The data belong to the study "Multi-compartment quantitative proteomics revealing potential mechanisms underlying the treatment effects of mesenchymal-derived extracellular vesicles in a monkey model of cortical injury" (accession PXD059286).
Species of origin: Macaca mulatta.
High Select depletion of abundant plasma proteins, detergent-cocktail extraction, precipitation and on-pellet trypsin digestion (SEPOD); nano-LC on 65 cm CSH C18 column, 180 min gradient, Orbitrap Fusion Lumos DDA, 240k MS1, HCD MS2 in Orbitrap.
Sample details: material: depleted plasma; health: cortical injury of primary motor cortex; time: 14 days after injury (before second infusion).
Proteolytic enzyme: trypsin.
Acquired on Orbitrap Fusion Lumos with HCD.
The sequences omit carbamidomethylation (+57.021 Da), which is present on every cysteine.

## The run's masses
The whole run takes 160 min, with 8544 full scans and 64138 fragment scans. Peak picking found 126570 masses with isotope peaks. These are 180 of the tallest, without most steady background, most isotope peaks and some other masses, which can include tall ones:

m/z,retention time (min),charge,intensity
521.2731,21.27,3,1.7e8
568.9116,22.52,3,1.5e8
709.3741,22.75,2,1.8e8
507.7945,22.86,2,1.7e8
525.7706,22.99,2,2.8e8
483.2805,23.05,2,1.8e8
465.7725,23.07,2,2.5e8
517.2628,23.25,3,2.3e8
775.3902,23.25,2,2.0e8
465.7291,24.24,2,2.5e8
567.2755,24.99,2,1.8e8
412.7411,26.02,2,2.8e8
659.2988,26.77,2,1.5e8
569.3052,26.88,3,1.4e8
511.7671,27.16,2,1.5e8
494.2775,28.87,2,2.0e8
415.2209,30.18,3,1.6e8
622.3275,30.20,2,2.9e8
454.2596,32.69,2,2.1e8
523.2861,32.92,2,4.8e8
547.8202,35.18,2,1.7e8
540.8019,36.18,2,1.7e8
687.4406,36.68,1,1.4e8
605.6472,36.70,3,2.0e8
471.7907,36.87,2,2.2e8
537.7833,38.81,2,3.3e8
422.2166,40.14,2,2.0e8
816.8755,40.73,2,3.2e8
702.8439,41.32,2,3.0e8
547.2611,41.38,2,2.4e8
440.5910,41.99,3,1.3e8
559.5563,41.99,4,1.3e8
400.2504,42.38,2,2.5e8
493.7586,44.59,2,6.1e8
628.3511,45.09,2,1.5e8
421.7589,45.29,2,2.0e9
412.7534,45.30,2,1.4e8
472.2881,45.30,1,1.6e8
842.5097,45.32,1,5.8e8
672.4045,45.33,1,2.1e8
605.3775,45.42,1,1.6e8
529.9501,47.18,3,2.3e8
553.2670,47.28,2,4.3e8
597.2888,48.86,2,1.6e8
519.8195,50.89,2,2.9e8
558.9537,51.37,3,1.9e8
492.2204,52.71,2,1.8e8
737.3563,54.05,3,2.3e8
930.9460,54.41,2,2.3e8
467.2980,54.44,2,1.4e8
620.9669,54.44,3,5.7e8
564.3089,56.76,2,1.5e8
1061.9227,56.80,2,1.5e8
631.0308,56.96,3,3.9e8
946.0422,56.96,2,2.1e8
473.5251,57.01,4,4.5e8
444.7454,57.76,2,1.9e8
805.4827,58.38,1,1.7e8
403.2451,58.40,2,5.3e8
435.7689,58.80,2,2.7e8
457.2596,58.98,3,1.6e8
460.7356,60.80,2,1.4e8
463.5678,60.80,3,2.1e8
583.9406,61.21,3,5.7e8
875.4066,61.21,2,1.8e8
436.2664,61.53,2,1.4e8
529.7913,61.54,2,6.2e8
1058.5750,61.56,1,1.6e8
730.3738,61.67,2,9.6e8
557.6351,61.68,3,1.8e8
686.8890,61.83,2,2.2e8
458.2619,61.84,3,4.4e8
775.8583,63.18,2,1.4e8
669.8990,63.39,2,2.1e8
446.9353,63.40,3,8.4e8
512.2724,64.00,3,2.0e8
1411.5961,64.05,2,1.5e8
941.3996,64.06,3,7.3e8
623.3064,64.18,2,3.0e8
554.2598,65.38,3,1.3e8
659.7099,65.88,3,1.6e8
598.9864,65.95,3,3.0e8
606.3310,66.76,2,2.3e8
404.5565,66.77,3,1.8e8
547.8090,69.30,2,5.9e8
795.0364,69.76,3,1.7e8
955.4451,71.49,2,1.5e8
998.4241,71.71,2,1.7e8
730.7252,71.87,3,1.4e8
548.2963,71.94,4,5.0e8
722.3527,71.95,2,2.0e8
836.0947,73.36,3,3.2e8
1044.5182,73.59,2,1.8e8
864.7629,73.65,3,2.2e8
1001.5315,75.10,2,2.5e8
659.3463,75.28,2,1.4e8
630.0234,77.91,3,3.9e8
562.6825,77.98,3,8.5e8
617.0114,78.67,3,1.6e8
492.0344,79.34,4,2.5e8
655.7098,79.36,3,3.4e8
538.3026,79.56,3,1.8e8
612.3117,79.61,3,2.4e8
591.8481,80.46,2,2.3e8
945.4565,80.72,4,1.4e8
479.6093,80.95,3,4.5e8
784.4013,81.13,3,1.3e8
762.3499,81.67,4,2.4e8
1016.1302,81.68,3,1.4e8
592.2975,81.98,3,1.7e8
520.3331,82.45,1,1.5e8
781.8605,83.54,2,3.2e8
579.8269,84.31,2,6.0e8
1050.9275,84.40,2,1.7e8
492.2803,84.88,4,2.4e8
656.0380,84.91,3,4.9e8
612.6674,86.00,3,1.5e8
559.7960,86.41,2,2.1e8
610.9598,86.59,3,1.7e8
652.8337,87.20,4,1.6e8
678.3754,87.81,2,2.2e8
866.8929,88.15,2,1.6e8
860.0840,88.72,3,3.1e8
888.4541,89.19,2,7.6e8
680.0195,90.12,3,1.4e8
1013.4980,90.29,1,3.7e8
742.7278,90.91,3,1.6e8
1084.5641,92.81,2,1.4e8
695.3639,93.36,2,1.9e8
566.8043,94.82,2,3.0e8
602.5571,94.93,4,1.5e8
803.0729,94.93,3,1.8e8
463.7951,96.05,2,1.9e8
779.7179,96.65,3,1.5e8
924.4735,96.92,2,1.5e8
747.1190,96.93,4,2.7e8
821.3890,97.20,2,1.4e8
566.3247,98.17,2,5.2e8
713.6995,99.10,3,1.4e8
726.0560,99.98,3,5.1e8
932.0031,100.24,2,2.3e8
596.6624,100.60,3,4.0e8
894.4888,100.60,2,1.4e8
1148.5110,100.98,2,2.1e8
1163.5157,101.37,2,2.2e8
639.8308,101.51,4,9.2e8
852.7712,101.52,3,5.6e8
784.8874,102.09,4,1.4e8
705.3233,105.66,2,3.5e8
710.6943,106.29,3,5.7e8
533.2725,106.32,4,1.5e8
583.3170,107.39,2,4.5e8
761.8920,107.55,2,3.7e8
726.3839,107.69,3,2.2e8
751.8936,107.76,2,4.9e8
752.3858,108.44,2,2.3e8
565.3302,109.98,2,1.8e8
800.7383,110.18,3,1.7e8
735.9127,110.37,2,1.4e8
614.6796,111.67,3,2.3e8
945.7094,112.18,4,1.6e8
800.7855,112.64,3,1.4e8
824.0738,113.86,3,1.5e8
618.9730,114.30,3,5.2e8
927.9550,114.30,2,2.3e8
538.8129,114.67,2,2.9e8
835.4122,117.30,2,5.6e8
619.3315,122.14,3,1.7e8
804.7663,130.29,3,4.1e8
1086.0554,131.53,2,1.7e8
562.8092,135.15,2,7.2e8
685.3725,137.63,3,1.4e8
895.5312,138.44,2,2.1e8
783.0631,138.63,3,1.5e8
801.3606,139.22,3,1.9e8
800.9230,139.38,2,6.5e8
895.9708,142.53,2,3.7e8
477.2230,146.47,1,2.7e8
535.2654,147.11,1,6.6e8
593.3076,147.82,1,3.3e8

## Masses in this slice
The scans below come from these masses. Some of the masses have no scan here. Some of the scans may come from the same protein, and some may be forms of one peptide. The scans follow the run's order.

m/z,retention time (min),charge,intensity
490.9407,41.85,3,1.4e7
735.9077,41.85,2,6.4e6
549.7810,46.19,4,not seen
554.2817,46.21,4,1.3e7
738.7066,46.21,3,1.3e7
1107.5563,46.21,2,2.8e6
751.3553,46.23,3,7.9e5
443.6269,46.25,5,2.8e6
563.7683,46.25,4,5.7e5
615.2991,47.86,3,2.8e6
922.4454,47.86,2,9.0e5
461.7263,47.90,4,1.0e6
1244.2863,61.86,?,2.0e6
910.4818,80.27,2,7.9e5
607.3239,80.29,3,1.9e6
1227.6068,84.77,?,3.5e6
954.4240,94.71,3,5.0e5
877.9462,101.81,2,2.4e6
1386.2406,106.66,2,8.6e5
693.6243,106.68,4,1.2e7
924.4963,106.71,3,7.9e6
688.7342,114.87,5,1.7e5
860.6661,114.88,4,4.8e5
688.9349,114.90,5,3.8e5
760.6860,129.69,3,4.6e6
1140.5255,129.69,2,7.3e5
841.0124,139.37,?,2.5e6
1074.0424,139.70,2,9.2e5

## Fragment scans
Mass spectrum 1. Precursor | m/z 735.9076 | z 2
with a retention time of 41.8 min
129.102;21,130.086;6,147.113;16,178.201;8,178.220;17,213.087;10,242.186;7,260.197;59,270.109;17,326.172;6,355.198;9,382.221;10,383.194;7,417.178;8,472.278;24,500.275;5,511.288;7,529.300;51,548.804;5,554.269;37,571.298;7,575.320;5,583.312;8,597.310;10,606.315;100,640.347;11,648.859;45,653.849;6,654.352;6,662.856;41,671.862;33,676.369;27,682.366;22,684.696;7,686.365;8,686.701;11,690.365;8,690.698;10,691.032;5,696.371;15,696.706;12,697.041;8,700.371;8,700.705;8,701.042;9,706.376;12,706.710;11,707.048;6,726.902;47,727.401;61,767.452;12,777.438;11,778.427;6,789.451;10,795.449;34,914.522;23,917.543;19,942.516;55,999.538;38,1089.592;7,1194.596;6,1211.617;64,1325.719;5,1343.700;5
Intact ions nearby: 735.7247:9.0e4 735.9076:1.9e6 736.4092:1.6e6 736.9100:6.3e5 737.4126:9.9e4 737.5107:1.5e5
Ions assigned:
147.113  y1
260.197  y2
472.278  y4
529.300  y5
676.369  y6
789.451  y7
917.543  y8
1089.592  y10
382.221  b4
554.269  b6
682.366  b7
795.449  b8
942.516  b9
999.538  b10
500.275  b10 2+
548.804  b11 2+
1211.617  b12
606.315  b12 2+
662.856  b13 2+
129.102  y1-H2O
130.086  y1-NH3
242.186  y2-H2O
511.288  y5-H2O
1325.719  y12-NH3
777.438  b8-H2O
778.427  b8-NH3
1194.596  b12-NH3
597.310  b12-H2O 2+
653.849  b13-H2O 2+
767.452  a8
914.522  a9
726.902  p-H2O 2+
727.401  p-NH3 2+
213.087  internal-PD
270.109  internal-GPD
326.172  internal-PDL
383.194  internal-GPDL
417.178  internal-FGPD
654.352  b13-H2O 2+ 13C
ID: AGPRGDKLFGPDLK (confidence 99%)
Source protein: Alpha-2-antiplasmin (EGK_07989, G7NHS7)

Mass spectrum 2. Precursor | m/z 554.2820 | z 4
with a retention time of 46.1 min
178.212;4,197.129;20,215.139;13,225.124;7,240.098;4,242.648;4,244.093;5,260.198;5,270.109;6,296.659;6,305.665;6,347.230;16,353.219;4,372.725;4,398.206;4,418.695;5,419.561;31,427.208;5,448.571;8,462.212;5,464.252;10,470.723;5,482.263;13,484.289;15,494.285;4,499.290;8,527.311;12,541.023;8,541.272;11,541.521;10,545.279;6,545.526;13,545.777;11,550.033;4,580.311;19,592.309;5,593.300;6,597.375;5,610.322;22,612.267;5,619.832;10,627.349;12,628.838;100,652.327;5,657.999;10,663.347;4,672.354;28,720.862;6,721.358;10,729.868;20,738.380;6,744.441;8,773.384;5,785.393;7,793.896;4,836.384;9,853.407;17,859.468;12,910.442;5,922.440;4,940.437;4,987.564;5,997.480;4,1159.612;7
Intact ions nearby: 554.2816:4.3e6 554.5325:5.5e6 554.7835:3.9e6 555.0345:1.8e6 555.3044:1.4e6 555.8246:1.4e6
Ions assigned:
260.198  y2
347.230  y3
484.289  y4
242.648  y4 2+
597.375  y5
744.441  y6
372.725  y6 2+
859.468  y7
987.564  y8
494.285  y8 2+
1159.612  y10
580.311  y10 2+
628.838  y11 2+
419.561  y11 3+
672.354  y12 2+
448.571  y12 3+
729.868  y13 2+
793.896  y14 2+
922.440  y16 2+
657.999  y17 3+
619.832  y11-H2O 2+
663.347  y12-H2O 2+
720.862  y13-H2O 2+
721.358  y13-NH3 2+
225.124  b2-H2O
353.219  b3-H2O
482.263  b4-H2O
610.322  b5-H2O
305.665  b5-H2O 2+
738.380  b6-H2O
853.407  b7-H2O
427.208  b7-H2O 2+
940.437  b8-H2O
470.723  b8-H2O 2+
215.139  a2
244.093  internal-QD
270.109  internal-PGD
398.206  internal-PGDK
499.290  internal-LKEQ
ID: ELKEQQDSPGDKDFLHSLK (confidence 99%)
Source protein: Alpha-2-antiplasmin (EGK_07989, G7NHS7)

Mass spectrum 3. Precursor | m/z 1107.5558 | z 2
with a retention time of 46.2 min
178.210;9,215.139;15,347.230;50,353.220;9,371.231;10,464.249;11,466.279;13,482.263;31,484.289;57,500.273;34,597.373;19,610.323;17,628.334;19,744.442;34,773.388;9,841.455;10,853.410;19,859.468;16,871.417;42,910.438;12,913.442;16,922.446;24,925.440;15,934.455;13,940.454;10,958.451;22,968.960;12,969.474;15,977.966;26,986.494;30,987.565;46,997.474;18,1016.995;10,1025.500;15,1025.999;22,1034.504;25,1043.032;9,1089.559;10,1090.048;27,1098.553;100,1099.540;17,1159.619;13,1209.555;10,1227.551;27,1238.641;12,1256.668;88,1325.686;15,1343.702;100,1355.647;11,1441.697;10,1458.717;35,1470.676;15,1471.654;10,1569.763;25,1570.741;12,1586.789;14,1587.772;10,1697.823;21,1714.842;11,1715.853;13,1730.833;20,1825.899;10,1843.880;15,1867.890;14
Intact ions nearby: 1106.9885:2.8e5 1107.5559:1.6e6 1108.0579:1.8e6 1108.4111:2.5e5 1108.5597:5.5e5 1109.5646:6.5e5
The same neutral mass as scan 2, in a different charge state and at about the same time. Shared peaks include scan 2's y3, y4, y5, y6, y7, y8, y10 and y16 2+.
Ions assigned:
347.230  y3
484.289  y4
597.373  y5
744.442  y6
859.468  y7
987.565  y8
1159.619  y10
1256.668  y11
1343.702  y12
1458.717  y13
1586.789  y14
1714.842  y15
1843.880  y16
922.446  y16 2+
986.494  y17 2+
1043.032  y18 2+
371.231  b3
500.273  b4
628.334  b5
871.417  b7
958.451  b8
1227.551  b11
1355.647  b12
1470.676  b13
1730.833  b15
1867.890  b16
934.455  b16 2+
977.966  b17 2+
1034.504  b18 2+
466.279  y4-H2O
841.455  y7-H2O
1325.686  y12-H2O
1441.697  y13-NH3
1569.763  y14-NH3
1697.823  y15-NH3
913.442  y16-H2O 2+
353.220  b3-H2O
482.263  b4-H2O
610.323  b5-H2O
853.410  b7-H2O
925.440  b16-H2O 2+
968.960  b17-H2O 2+
1025.500  b18-H2O 2+
1025.999  b18-NH3 2+
215.139  a2
1098.553  p-H2O 2+
1715.853  y15 13C
ID: ELKEQQDSPGDKDFLHSLK (confidence 99%)
Source protein: Alpha-2-antiplasmin (EGK_07989, G7NHS7)

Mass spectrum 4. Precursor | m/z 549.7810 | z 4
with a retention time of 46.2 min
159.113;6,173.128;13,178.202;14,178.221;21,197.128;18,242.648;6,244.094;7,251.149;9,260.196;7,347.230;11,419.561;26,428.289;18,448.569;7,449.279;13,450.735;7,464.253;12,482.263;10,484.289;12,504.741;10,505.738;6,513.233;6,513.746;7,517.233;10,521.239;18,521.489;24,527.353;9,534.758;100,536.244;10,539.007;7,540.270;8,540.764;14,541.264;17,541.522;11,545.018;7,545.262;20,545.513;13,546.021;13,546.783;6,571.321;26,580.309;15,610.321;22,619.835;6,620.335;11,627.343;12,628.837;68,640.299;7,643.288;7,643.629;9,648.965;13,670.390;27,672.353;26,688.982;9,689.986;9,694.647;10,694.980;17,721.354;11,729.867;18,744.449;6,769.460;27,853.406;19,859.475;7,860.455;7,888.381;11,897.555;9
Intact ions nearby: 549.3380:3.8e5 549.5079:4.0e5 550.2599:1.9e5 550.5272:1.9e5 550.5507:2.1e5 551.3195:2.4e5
Against scan 3, this peptide measures about 18.00 Da lighter. The peaks in common include that scan's y3, y4, y6 and y7. Moved by the same mass: scan 3's b4 to 482.263, b5 to 610.321, b7 to 853.406.
Ions assigned:
260.196  y2
347.230  y3
484.289  y4
242.648  y4 2+
744.449  y6
859.475  y7
580.309  y10 2+
628.837  y11 2+
419.561  y11 3+
672.353  y12 2+
448.569  y12 3+
729.867  y13 2+
482.263  b4
610.321  b5
853.406  b7
619.835  y11-H2O 2+
464.253  b4-H2O
721.354  b6-NH3
197.128  a2
513.233  internal-PGDKD
ID: (pyro)-ELKEQQDSPGDKDFLHSLK (confidence 70%); none of these (confidence 30%)
Source protein: Alpha-2-antiplasmin (EGK_07989, G7NHS7), if the peptide is right

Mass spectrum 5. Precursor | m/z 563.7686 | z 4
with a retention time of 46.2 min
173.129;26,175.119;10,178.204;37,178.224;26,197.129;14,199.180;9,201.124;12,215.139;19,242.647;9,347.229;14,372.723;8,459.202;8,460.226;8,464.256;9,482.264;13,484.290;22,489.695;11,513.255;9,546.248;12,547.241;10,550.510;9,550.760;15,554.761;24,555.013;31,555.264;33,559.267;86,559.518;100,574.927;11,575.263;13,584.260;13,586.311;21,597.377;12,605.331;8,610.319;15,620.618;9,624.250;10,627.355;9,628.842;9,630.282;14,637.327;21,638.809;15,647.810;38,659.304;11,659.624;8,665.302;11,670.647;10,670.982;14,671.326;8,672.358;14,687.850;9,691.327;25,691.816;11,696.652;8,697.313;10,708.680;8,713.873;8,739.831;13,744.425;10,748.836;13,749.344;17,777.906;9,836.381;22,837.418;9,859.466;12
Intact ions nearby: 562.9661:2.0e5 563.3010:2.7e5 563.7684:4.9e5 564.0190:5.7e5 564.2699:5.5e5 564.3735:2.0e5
Relative to scan 2, this peptide measures about 37.95 Da heavier. Recurring here: that scan's y3, y4, y4 2+, y5, y6 2+, y7, y11 2+ and y12 2+. Moved by the same mass, divided by the ion's charge: that scan's y13 2+ to 748.836, y17 3+ to 670.647.
Ions assigned:
347.229  y3
484.290  y4
242.647  y4 2+
597.377  y5
372.723  y6 2+
859.466  y7
628.842  y11 2+
672.358  y12 2+
748.836  y13 2+
670.647  y17 3+
739.831  y13-H2O 2+
482.264  b4-H2O
610.319  b5-H2O
489.695  b8-H2O 2+
624.250  b11-H2O 2+
215.139  a2
559.267  p-H2O 4+
559.518  p-NH3 4+
670.982  y17 3+ 13C
749.344  y13 2+ 13C
ID: ELKEQQDSPGDKDFLHSLK with a calcium ion in place of two protons (+37.947 Da); the site is not settled (confidence 90%)
Source protein: Alpha-2-antiplasmin (EGK_07989, G7NHS7)

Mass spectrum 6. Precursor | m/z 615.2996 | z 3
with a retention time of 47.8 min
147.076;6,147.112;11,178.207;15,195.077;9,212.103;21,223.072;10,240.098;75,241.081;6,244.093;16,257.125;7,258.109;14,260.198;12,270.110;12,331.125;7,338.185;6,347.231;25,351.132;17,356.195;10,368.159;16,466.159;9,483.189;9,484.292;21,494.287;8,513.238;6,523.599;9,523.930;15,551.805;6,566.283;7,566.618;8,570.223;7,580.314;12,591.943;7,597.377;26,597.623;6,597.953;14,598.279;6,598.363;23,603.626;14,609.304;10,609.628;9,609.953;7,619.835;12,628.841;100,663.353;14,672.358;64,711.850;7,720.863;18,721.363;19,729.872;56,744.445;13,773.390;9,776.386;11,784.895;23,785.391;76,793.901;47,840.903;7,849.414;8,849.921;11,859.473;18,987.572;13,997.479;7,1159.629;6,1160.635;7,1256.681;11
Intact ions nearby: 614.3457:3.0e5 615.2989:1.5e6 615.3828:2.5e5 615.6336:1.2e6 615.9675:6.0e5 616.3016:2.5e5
Compared with scan 3, the neutral mass is about 370.22 Da lighter. Shared peaks include scan 3's y3, y4, y5, y6, y7, y8, y10 and y11. Shifted by that mass: that scan's b5 to 258.109 (b2 here).
Ions assigned:
147.112  y1
260.198  y2
347.231  y3
484.292  y4
597.377  y5
744.445  y6
859.473  y7
987.572  y8
494.287  y8 2+
551.805  y9 2+
1159.629  y10
580.314  y10 2+
1256.681  y11
628.841  y11 2+
672.358  y12 2+
729.872  y13 2+
793.901  y14 2+
258.109  b2
619.835  y11-H2O 2+
663.353  y12-H2O 2+
720.863  y13-H2O 2+
721.363  y13-NH3 2+
784.895  y14-H2O 2+
785.391  y14-NH3 2+
849.414  y15-NH3 2+
240.098  b2-H2O
241.081  b2-NH3
368.159  b3-H2O
483.189  b4-H2O
570.223  b5-H2O
609.304  p-H2O 3+
609.628  p-NH3 3+
244.093  internal-QD
257.125  internal-QQ
270.110  internal-PGD
338.185  internal-LHS
513.238  internal-PGDKD
849.921  y15-NH3 2+ 13C
1160.635  y10 13C
ID: EQQDSPGDKDFLHSLK (confidence 99%)
Source protein: Alpha-2-antiplasmin (EGK_07989, G7NHS7)

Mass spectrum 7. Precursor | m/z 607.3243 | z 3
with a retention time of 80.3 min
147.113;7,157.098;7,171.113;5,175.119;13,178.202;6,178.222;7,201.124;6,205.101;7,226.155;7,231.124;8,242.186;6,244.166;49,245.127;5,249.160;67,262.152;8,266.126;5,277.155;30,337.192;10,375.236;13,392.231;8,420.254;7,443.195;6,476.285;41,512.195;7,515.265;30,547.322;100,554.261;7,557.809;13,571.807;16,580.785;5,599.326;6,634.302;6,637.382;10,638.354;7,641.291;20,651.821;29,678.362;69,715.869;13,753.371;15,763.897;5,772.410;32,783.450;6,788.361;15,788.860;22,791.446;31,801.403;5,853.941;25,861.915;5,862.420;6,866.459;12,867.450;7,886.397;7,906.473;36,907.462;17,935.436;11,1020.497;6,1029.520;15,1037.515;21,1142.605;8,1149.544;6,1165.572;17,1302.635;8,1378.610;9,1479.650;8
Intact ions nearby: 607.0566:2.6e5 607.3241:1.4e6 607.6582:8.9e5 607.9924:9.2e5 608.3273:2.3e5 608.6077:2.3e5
Ions assigned:
175.119  y1
262.152  y2
375.236  y3
476.285  y4
547.322  y5
678.362  y6
791.446  y7
906.473  y8
1037.515  y9
1165.572  y10
1302.635  y11
651.821  y11 2+
715.869  y12 2+
772.410  y13 2+
853.941  y14 2+
277.155  b2
783.450  b6
392.231  b6 2+
1029.520  b8
515.265  b8 2+
1142.605  b9
571.807  b9 2+
245.127  y2-NH3
1020.497  y9-NH3
763.897  y13-NH3 2+
637.382  b5-H2O
249.160  a2
201.124  internal-LS
242.186  internal-LK
266.126  internal-HQ
512.195  internal-HQMD
ID: LYLKHQMDLMATLSR (confidence 99%)
Source protein: Alpha-2-antiplasmin (EGK_07989, G7NHS7)

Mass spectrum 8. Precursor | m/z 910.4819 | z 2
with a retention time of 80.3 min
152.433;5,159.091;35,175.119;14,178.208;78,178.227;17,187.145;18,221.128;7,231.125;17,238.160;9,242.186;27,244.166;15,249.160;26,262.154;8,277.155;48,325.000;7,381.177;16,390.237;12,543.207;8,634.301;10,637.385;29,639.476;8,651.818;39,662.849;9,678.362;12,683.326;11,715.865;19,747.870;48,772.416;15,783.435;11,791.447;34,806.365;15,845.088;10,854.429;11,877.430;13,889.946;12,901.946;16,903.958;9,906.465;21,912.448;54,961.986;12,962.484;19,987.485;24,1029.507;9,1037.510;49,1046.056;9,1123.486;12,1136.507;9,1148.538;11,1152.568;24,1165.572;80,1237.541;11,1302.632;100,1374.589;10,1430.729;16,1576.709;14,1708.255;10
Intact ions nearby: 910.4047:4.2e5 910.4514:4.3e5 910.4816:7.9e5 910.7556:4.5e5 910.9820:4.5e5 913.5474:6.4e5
Same neutral mass as scan 7, in a different charge state and at about the same time. The peaks in common include scan 7's y7, y8, y9, y10, y11, y11 2+, y12 2+ and y13 2+.
Ions assigned:
175.119  y1
262.154  y2
678.362  y6
791.447  y7
906.465  y8
1037.510  y9
1165.572  y10
1302.632  y11
651.818  y11 2+
1430.729  y12
715.865  y12 2+
772.416  y13 2+
277.155  b2
390.237  b3
1029.507  b8
1148.538  y10-NH3
637.385  b5-H2O
249.160  a2
242.186  internal-LK
ID: LYLKHQMDLMATLSR (confidence 99%)
Source protein: Alpha-2-antiplasmin (EGK_07989, G7NHS7)

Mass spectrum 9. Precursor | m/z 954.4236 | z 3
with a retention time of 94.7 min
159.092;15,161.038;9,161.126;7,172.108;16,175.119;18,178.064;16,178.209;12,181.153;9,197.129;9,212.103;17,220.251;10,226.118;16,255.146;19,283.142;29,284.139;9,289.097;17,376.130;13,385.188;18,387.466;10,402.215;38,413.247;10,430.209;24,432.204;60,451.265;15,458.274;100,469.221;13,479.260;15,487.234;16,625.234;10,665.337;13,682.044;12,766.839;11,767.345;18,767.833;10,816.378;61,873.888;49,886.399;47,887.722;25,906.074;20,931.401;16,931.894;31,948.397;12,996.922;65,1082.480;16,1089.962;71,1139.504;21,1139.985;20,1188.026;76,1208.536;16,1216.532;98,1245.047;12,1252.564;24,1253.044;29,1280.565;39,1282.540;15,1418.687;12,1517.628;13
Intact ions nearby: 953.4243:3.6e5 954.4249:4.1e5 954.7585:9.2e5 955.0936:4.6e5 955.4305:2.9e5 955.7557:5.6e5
Ions assigned:
175.119  y1
432.204  y3
766.839  y14 2+
816.378  y15 2+
873.888  y16 2+
931.401  y17 2+
996.922  y18 2+
1089.962  y19 2+
1139.504  y20 2+
1188.026  y21 2+
1216.532  y22 2+
1280.565  y24 2+
886.399  y25 3+
430.209  b5
487.234  b6
255.146  y2-NH3
284.139  b3-H2O
469.221  b6-H2O
665.337  b8-H2O
402.215  a5
197.129  internal-PV
212.103  internal-GPG
226.118  internal-PGA
283.142  internal-GPGA
479.260  internal-PGAGPV
159.092  immonium W
767.345  y14 2+ 13C
ID: FGPGAGPVWMDDVGCGGGEQALRDCPR (confidence 90%)
Source protein: Soluble scavenger receptor cysteine-rich domain-containing protein SSC5D (SSC5D, A0A1D5RG52)

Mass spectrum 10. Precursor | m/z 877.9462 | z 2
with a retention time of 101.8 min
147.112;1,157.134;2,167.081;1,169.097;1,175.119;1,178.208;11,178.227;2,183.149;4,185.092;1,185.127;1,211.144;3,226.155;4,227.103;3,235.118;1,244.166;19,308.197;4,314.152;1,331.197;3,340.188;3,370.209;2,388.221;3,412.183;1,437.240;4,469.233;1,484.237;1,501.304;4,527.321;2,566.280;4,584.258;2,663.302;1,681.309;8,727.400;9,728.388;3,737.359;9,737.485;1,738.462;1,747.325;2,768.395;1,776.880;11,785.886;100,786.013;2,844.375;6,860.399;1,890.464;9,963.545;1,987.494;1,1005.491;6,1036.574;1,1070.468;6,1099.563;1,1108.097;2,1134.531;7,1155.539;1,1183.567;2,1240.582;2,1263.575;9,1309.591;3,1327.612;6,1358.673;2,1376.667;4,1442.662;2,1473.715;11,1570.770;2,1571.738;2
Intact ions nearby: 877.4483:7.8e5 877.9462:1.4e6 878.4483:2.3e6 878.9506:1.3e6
Ions assigned:
147.112  y1
244.166  y2
331.197  y3
388.221  y4
501.304  y5
727.400  y7
890.464  y8
1005.491  y9
1134.531  y10
1263.575  y11
1376.667  y12
1473.715  y13
737.359  y13 2+
1570.770  y14
785.886  y14 2+
185.127  b2
226.155  y2-H2O
370.209  y4-H2O
776.880  y14-H2O 2+
157.134  a2
167.081  internal-SP-H2O
169.097  internal-AP
183.149  internal-PL-CO
185.092  internal-SP
211.144  internal-PL
227.103  internal-PE
308.197  internal-PPL
340.188  internal-PLE
437.240  internal-PPLE
469.233  internal-PLEE
484.237  internal-PELGS
566.280  internal-PPLEE
584.258  internal-PLEED
681.309  internal-PPLEED
747.325  internal-PLEEDY
ID: LAPPLEEDYPELGSPK (confidence 99%)
Source protein: Alpha-2-antiplasmin (EGK_07989, G7NHS7)

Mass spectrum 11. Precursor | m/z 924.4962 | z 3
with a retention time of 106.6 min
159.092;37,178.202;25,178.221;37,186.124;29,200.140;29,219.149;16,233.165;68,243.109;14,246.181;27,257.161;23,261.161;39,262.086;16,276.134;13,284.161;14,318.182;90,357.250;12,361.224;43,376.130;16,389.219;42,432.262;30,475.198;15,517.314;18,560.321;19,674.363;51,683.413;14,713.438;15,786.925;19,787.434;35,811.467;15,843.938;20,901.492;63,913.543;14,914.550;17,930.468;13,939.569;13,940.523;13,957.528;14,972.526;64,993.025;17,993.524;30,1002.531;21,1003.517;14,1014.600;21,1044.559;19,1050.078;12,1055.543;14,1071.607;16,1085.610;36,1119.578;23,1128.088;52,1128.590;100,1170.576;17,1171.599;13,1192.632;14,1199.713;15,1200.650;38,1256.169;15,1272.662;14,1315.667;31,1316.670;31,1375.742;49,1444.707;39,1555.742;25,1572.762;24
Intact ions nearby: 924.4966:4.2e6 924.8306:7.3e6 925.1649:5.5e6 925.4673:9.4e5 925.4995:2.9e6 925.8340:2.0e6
Ions assigned:
246.181  y2
432.262  y3
560.321  y4
674.363  y5
901.492  y7
972.526  y8
1085.610  y9
1200.650  y10
1315.667  y11
1444.707  y12
1572.762  y13
1128.088  y20 2+
1256.169  y23 2+
261.161  b2
318.182  b3
389.219  b4
517.314  b5
713.438  b7
913.543  b9
1014.600  b10
1199.713  b12
843.938  b16 2+
993.025  b19 2+
1555.742  y13-NH3
1119.578  y20-NH3 2+
233.165  a2
361.224  a4
186.124  internal-GK
200.140  internal-AK
243.109  internal-NQ
257.161  internal-KQ
276.134  internal-FGA
284.161  internal-PVS
159.092  immonium W
993.524  b19 2+ 13C
1128.590  y20 2+ 13C
1316.670  y11 13C
ID: LFGAKPVSLTGKQEDDLANINQWVK (confidence 99%)
Source protein: Alpha-2-antiplasmin (EGK_07989, G7NHS7)

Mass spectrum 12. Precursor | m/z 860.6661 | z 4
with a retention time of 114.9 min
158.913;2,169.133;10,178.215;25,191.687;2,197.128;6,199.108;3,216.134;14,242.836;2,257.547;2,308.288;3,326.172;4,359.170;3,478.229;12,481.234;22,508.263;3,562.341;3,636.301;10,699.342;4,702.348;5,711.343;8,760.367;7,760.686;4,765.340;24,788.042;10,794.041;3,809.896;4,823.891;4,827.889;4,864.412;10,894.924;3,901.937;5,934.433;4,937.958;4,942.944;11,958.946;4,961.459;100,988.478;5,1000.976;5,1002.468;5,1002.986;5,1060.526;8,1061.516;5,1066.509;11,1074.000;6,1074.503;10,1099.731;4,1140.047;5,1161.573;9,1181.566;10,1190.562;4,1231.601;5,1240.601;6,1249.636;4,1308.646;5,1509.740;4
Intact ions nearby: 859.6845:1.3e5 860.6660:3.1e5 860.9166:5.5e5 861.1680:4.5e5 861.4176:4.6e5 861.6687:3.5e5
Ions assigned:
636.301  y5
765.340  y6
864.412  y7
961.459  y8
481.234  y8 2+
1060.526  y9
1161.573  y10
1308.646  y11
760.686  y19 3+
216.134  b2
478.229  b4
1509.740  b13
823.891  b14 2+
937.958  b16 2+
1002.468  b17 2+
1066.509  b18 2+
711.343  b18 3+
1140.047  b19 2+
760.367  b19 3+
1190.562  b20 2+
794.041  b20 3+
1074.000  y18-H2O 2+
1074.503  y18-NH3 2+
199.108  b2-NH3
1181.566  b20-H2O 2+
1231.601  b21-NH3 2+
169.133  internal-VP-CO
197.128  internal-VP
326.172  internal-PVE
359.170  internal-RDS
ID: SKFDPSLTQRDSFHLDEQFTVPVEMMQAR (confidence 99%)
Source protein: Alpha-2-antiplasmin (EGK_07989, G7NHS7)

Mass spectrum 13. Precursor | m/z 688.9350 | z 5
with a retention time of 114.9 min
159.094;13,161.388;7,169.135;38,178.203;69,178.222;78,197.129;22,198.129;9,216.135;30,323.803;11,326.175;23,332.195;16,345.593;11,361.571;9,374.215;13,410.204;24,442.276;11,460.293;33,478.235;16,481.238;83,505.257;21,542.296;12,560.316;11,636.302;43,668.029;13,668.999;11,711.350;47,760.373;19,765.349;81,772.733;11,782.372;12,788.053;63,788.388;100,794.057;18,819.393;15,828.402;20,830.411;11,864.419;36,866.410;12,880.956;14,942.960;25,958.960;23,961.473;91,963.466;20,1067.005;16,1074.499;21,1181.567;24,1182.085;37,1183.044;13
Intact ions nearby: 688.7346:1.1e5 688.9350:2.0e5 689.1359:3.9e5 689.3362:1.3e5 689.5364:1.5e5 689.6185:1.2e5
Ions assigned:
374.215  y3
505.257  y4
636.302  y5
765.349  y6
864.419  y7
961.473  y8
481.238  y8 2+
216.135  b2
478.235  b4
711.350  b18 3+
760.373  b19 3+
794.057  b20 3+
1074.499  y18-NH3 2+
198.129  b2-H2O
1181.567  b20-H2O 2+
169.135  internal-VP-CO
197.129  internal-VP
326.175  internal-PVE
ID: SKFDPSLTQRDSFHLDEQFTVPVEMMQAR via the M+1 peak (confidence 85%); none of these (confidence 15%)
Source protein: Alpha-2-antiplasmin (EGK_07989, G7NHS7)

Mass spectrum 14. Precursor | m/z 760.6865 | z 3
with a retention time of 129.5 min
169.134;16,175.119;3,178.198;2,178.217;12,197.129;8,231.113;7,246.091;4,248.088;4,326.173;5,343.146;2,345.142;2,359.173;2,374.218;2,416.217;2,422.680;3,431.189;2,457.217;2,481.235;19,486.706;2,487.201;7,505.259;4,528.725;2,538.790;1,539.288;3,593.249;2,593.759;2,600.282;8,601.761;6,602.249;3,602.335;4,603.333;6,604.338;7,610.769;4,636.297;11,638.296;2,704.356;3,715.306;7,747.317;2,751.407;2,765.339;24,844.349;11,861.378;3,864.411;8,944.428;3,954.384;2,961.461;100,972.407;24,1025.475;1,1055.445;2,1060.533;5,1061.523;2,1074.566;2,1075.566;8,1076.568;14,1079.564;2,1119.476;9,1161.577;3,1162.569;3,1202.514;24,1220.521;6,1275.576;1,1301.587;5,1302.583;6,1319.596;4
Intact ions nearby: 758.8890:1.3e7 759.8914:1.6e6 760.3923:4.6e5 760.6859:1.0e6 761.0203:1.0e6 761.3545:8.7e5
Against scan 12, this peptide measures about 1159.60 Da lighter. Shared peaks include scan 12's y5, y6, y7, y8, y8 2+, y9 and y10. Shifted by that mass, divided by the ion's charge: scan 12's b17 2+ to 422.680 (b7 2+ here), b18 2+ to 486.706 (b8 2+ here), b20 2+ to 610.769 (b10 2+ here).
Ions assigned:
175.119  y1
374.218  y3
505.259  y4
636.297  y5
765.339  y6
864.411  y7
961.461  y8
481.235  y8 2+
1060.533  y9
1161.577  y10
487.201  b4
600.282  b5
715.306  b6
844.349  b7
422.680  b7 2+
972.407  b8
486.706  b8 2+
1119.476  b9
1220.521  b10
610.769  b10 2+
1319.596  b11
944.428  y8-NH3
954.384  b8-H2O
1202.514  b10-H2O
601.761  b10-H2O 2+
602.249  b10-NH3 2+
1301.587  b11-H2O
1302.583  b11-NH3
169.134  internal-VP-CO
197.129  internal-VP
326.173  internal-PVE
ID: DSFHLDEQFTVPVEMMQAR (confidence 99%)
Source protein: Alpha-2-antiplasmin (EGK_07989, G7NHS7)

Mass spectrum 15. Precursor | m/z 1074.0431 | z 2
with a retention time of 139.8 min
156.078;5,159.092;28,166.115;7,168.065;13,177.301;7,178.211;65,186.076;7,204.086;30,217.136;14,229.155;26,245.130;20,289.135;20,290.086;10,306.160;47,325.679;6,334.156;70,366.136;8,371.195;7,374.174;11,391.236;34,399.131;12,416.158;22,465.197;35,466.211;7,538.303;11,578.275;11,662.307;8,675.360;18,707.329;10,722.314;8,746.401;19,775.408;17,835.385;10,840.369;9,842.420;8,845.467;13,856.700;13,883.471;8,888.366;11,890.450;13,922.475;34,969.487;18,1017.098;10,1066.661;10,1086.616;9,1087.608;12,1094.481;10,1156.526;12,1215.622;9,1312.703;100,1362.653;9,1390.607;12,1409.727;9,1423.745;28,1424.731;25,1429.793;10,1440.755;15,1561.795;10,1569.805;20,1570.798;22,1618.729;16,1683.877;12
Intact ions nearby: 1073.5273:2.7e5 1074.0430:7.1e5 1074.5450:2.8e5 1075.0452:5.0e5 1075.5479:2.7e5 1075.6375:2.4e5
Ions assigned:
391.236  y3
538.303  y4
675.360  y5
746.401  y6
845.467  y7
1086.616  y9
1312.703  y11
1440.755  y12
1569.805  y13
334.156  b2
465.197  b3
578.275  b4
707.329  b5
835.385  b6
1423.745  y12-NH3
306.160  a2
217.136  internal-ML-CO
245.130  internal-ML
371.195  internal-LEQ
374.174  internal-MLE
159.092  immonium W
1570.798  y13 13C
ID: WFMLEQPEIQVAHFPFK (confidence 99%)
Source protein: Alpha-2-antiplasmin (EGK_07989, G7NHS7)

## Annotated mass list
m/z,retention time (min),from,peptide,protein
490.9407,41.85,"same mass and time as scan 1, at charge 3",AGPRGDKLFGPDLK,Alpha-2-antiplasmin (G7NHS7)
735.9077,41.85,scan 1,AGPRGDKLFGPDLK,Alpha-2-antiplasmin (G7NHS7)
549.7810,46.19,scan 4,(pyro)-ELKEQQDSPGDKDFLHSLK (uncertain),"Alpha-2-antiplasmin (G7NHS7), if the peptide is right"
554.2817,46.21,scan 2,ELKEQQDSPGDKDFLHSLK,Alpha-2-antiplasmin (G7NHS7)
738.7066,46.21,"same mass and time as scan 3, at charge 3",ELKEQQDSPGDKDFLHSLK,Alpha-2-antiplasmin (G7NHS7)
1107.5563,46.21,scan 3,ELKEQQDSPGDKDFLHSLK,Alpha-2-antiplasmin (G7NHS7)
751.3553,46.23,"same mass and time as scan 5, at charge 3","ELKEQQDSPGDKDFLHSLK, carrying a calcium ion in place of two protons (+37.947 Da) at an undetermined site",Alpha-2-antiplasmin (G7NHS7)
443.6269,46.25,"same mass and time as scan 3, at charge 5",ELKEQQDSPGDKDFLHSLK,Alpha-2-antiplasmin (G7NHS7)
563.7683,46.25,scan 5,ELKEQQDSPGDKDFLHSLK + a calcium ion in place of two protons (+37.947 Da) (site open),Alpha-2-antiplasmin (G7NHS7)
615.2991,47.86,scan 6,EQQDSPGDKDFLHSLK,Alpha-2-antiplasmin (G7NHS7)
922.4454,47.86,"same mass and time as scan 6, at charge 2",EQQDSPGDKDFLHSLK,Alpha-2-antiplasmin (G7NHS7)
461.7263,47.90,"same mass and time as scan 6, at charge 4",EQQDSPGDKDFLHSLK,Alpha-2-antiplasmin (G7NHS7)
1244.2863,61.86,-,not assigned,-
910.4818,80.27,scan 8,LYLKHQMDLMATLSR,Alpha-2-antiplasmin (G7NHS7)
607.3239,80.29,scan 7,LYLKHQMDLMATLSR,Alpha-2-antiplasmin (G7NHS7)
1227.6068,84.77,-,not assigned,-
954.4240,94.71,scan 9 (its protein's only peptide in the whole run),FGPGAGPVWMDDVGCGGGEQALRDCPR,SSC5D (rests on one peptide)
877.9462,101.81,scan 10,LAPPLEEDYPELGSPK,Alpha-2-antiplasmin (G7NHS7)
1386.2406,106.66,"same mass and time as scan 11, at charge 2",LFGAKPVSLTGKQEDDLANINQWVK,Alpha-2-antiplasmin (G7NHS7)
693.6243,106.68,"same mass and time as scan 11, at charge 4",LFGAKPVSLTGKQEDDLANINQWVK,Alpha-2-antiplasmin (G7NHS7)
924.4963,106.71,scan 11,LFGAKPVSLTGKQEDDLANINQWVK,Alpha-2-antiplasmin (G7NHS7)
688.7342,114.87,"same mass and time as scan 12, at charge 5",SKFDPSLTQRDSFHLDEQFTVPVEMMQAR,Alpha-2-antiplasmin (G7NHS7)
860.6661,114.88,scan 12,SKFDPSLTQRDSFHLDEQFTVPVEMMQAR,Alpha-2-antiplasmin (G7NHS7)
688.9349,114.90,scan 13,SKFDPSLTQRDSFHLDEQFTVPVEMMQAR via the M+1 peak,Alpha-2-antiplasmin (G7NHS7)
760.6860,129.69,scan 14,DSFHLDEQFTVPVEMMQAR,Alpha-2-antiplasmin (G7NHS7)
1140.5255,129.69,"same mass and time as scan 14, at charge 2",DSFHLDEQFTVPVEMMQAR,Alpha-2-antiplasmin (G7NHS7)
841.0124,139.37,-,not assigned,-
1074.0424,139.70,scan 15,WFMLEQPEIQVAHFPFK,Alpha-2-antiplasmin (G7NHS7)

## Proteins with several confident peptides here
- Scans 1, 2, 3, 5, 6, 7, 8, 10, 11, 12, 13, 14 and 15: 9 peptides of Alpha-2-antiplasmin (EGK_07989, G7NHS7). These scans cover residues 185-209, 243-271, 277-293, 339-353 and 443-491 of its 491 residues. Scan 4 may belong here too.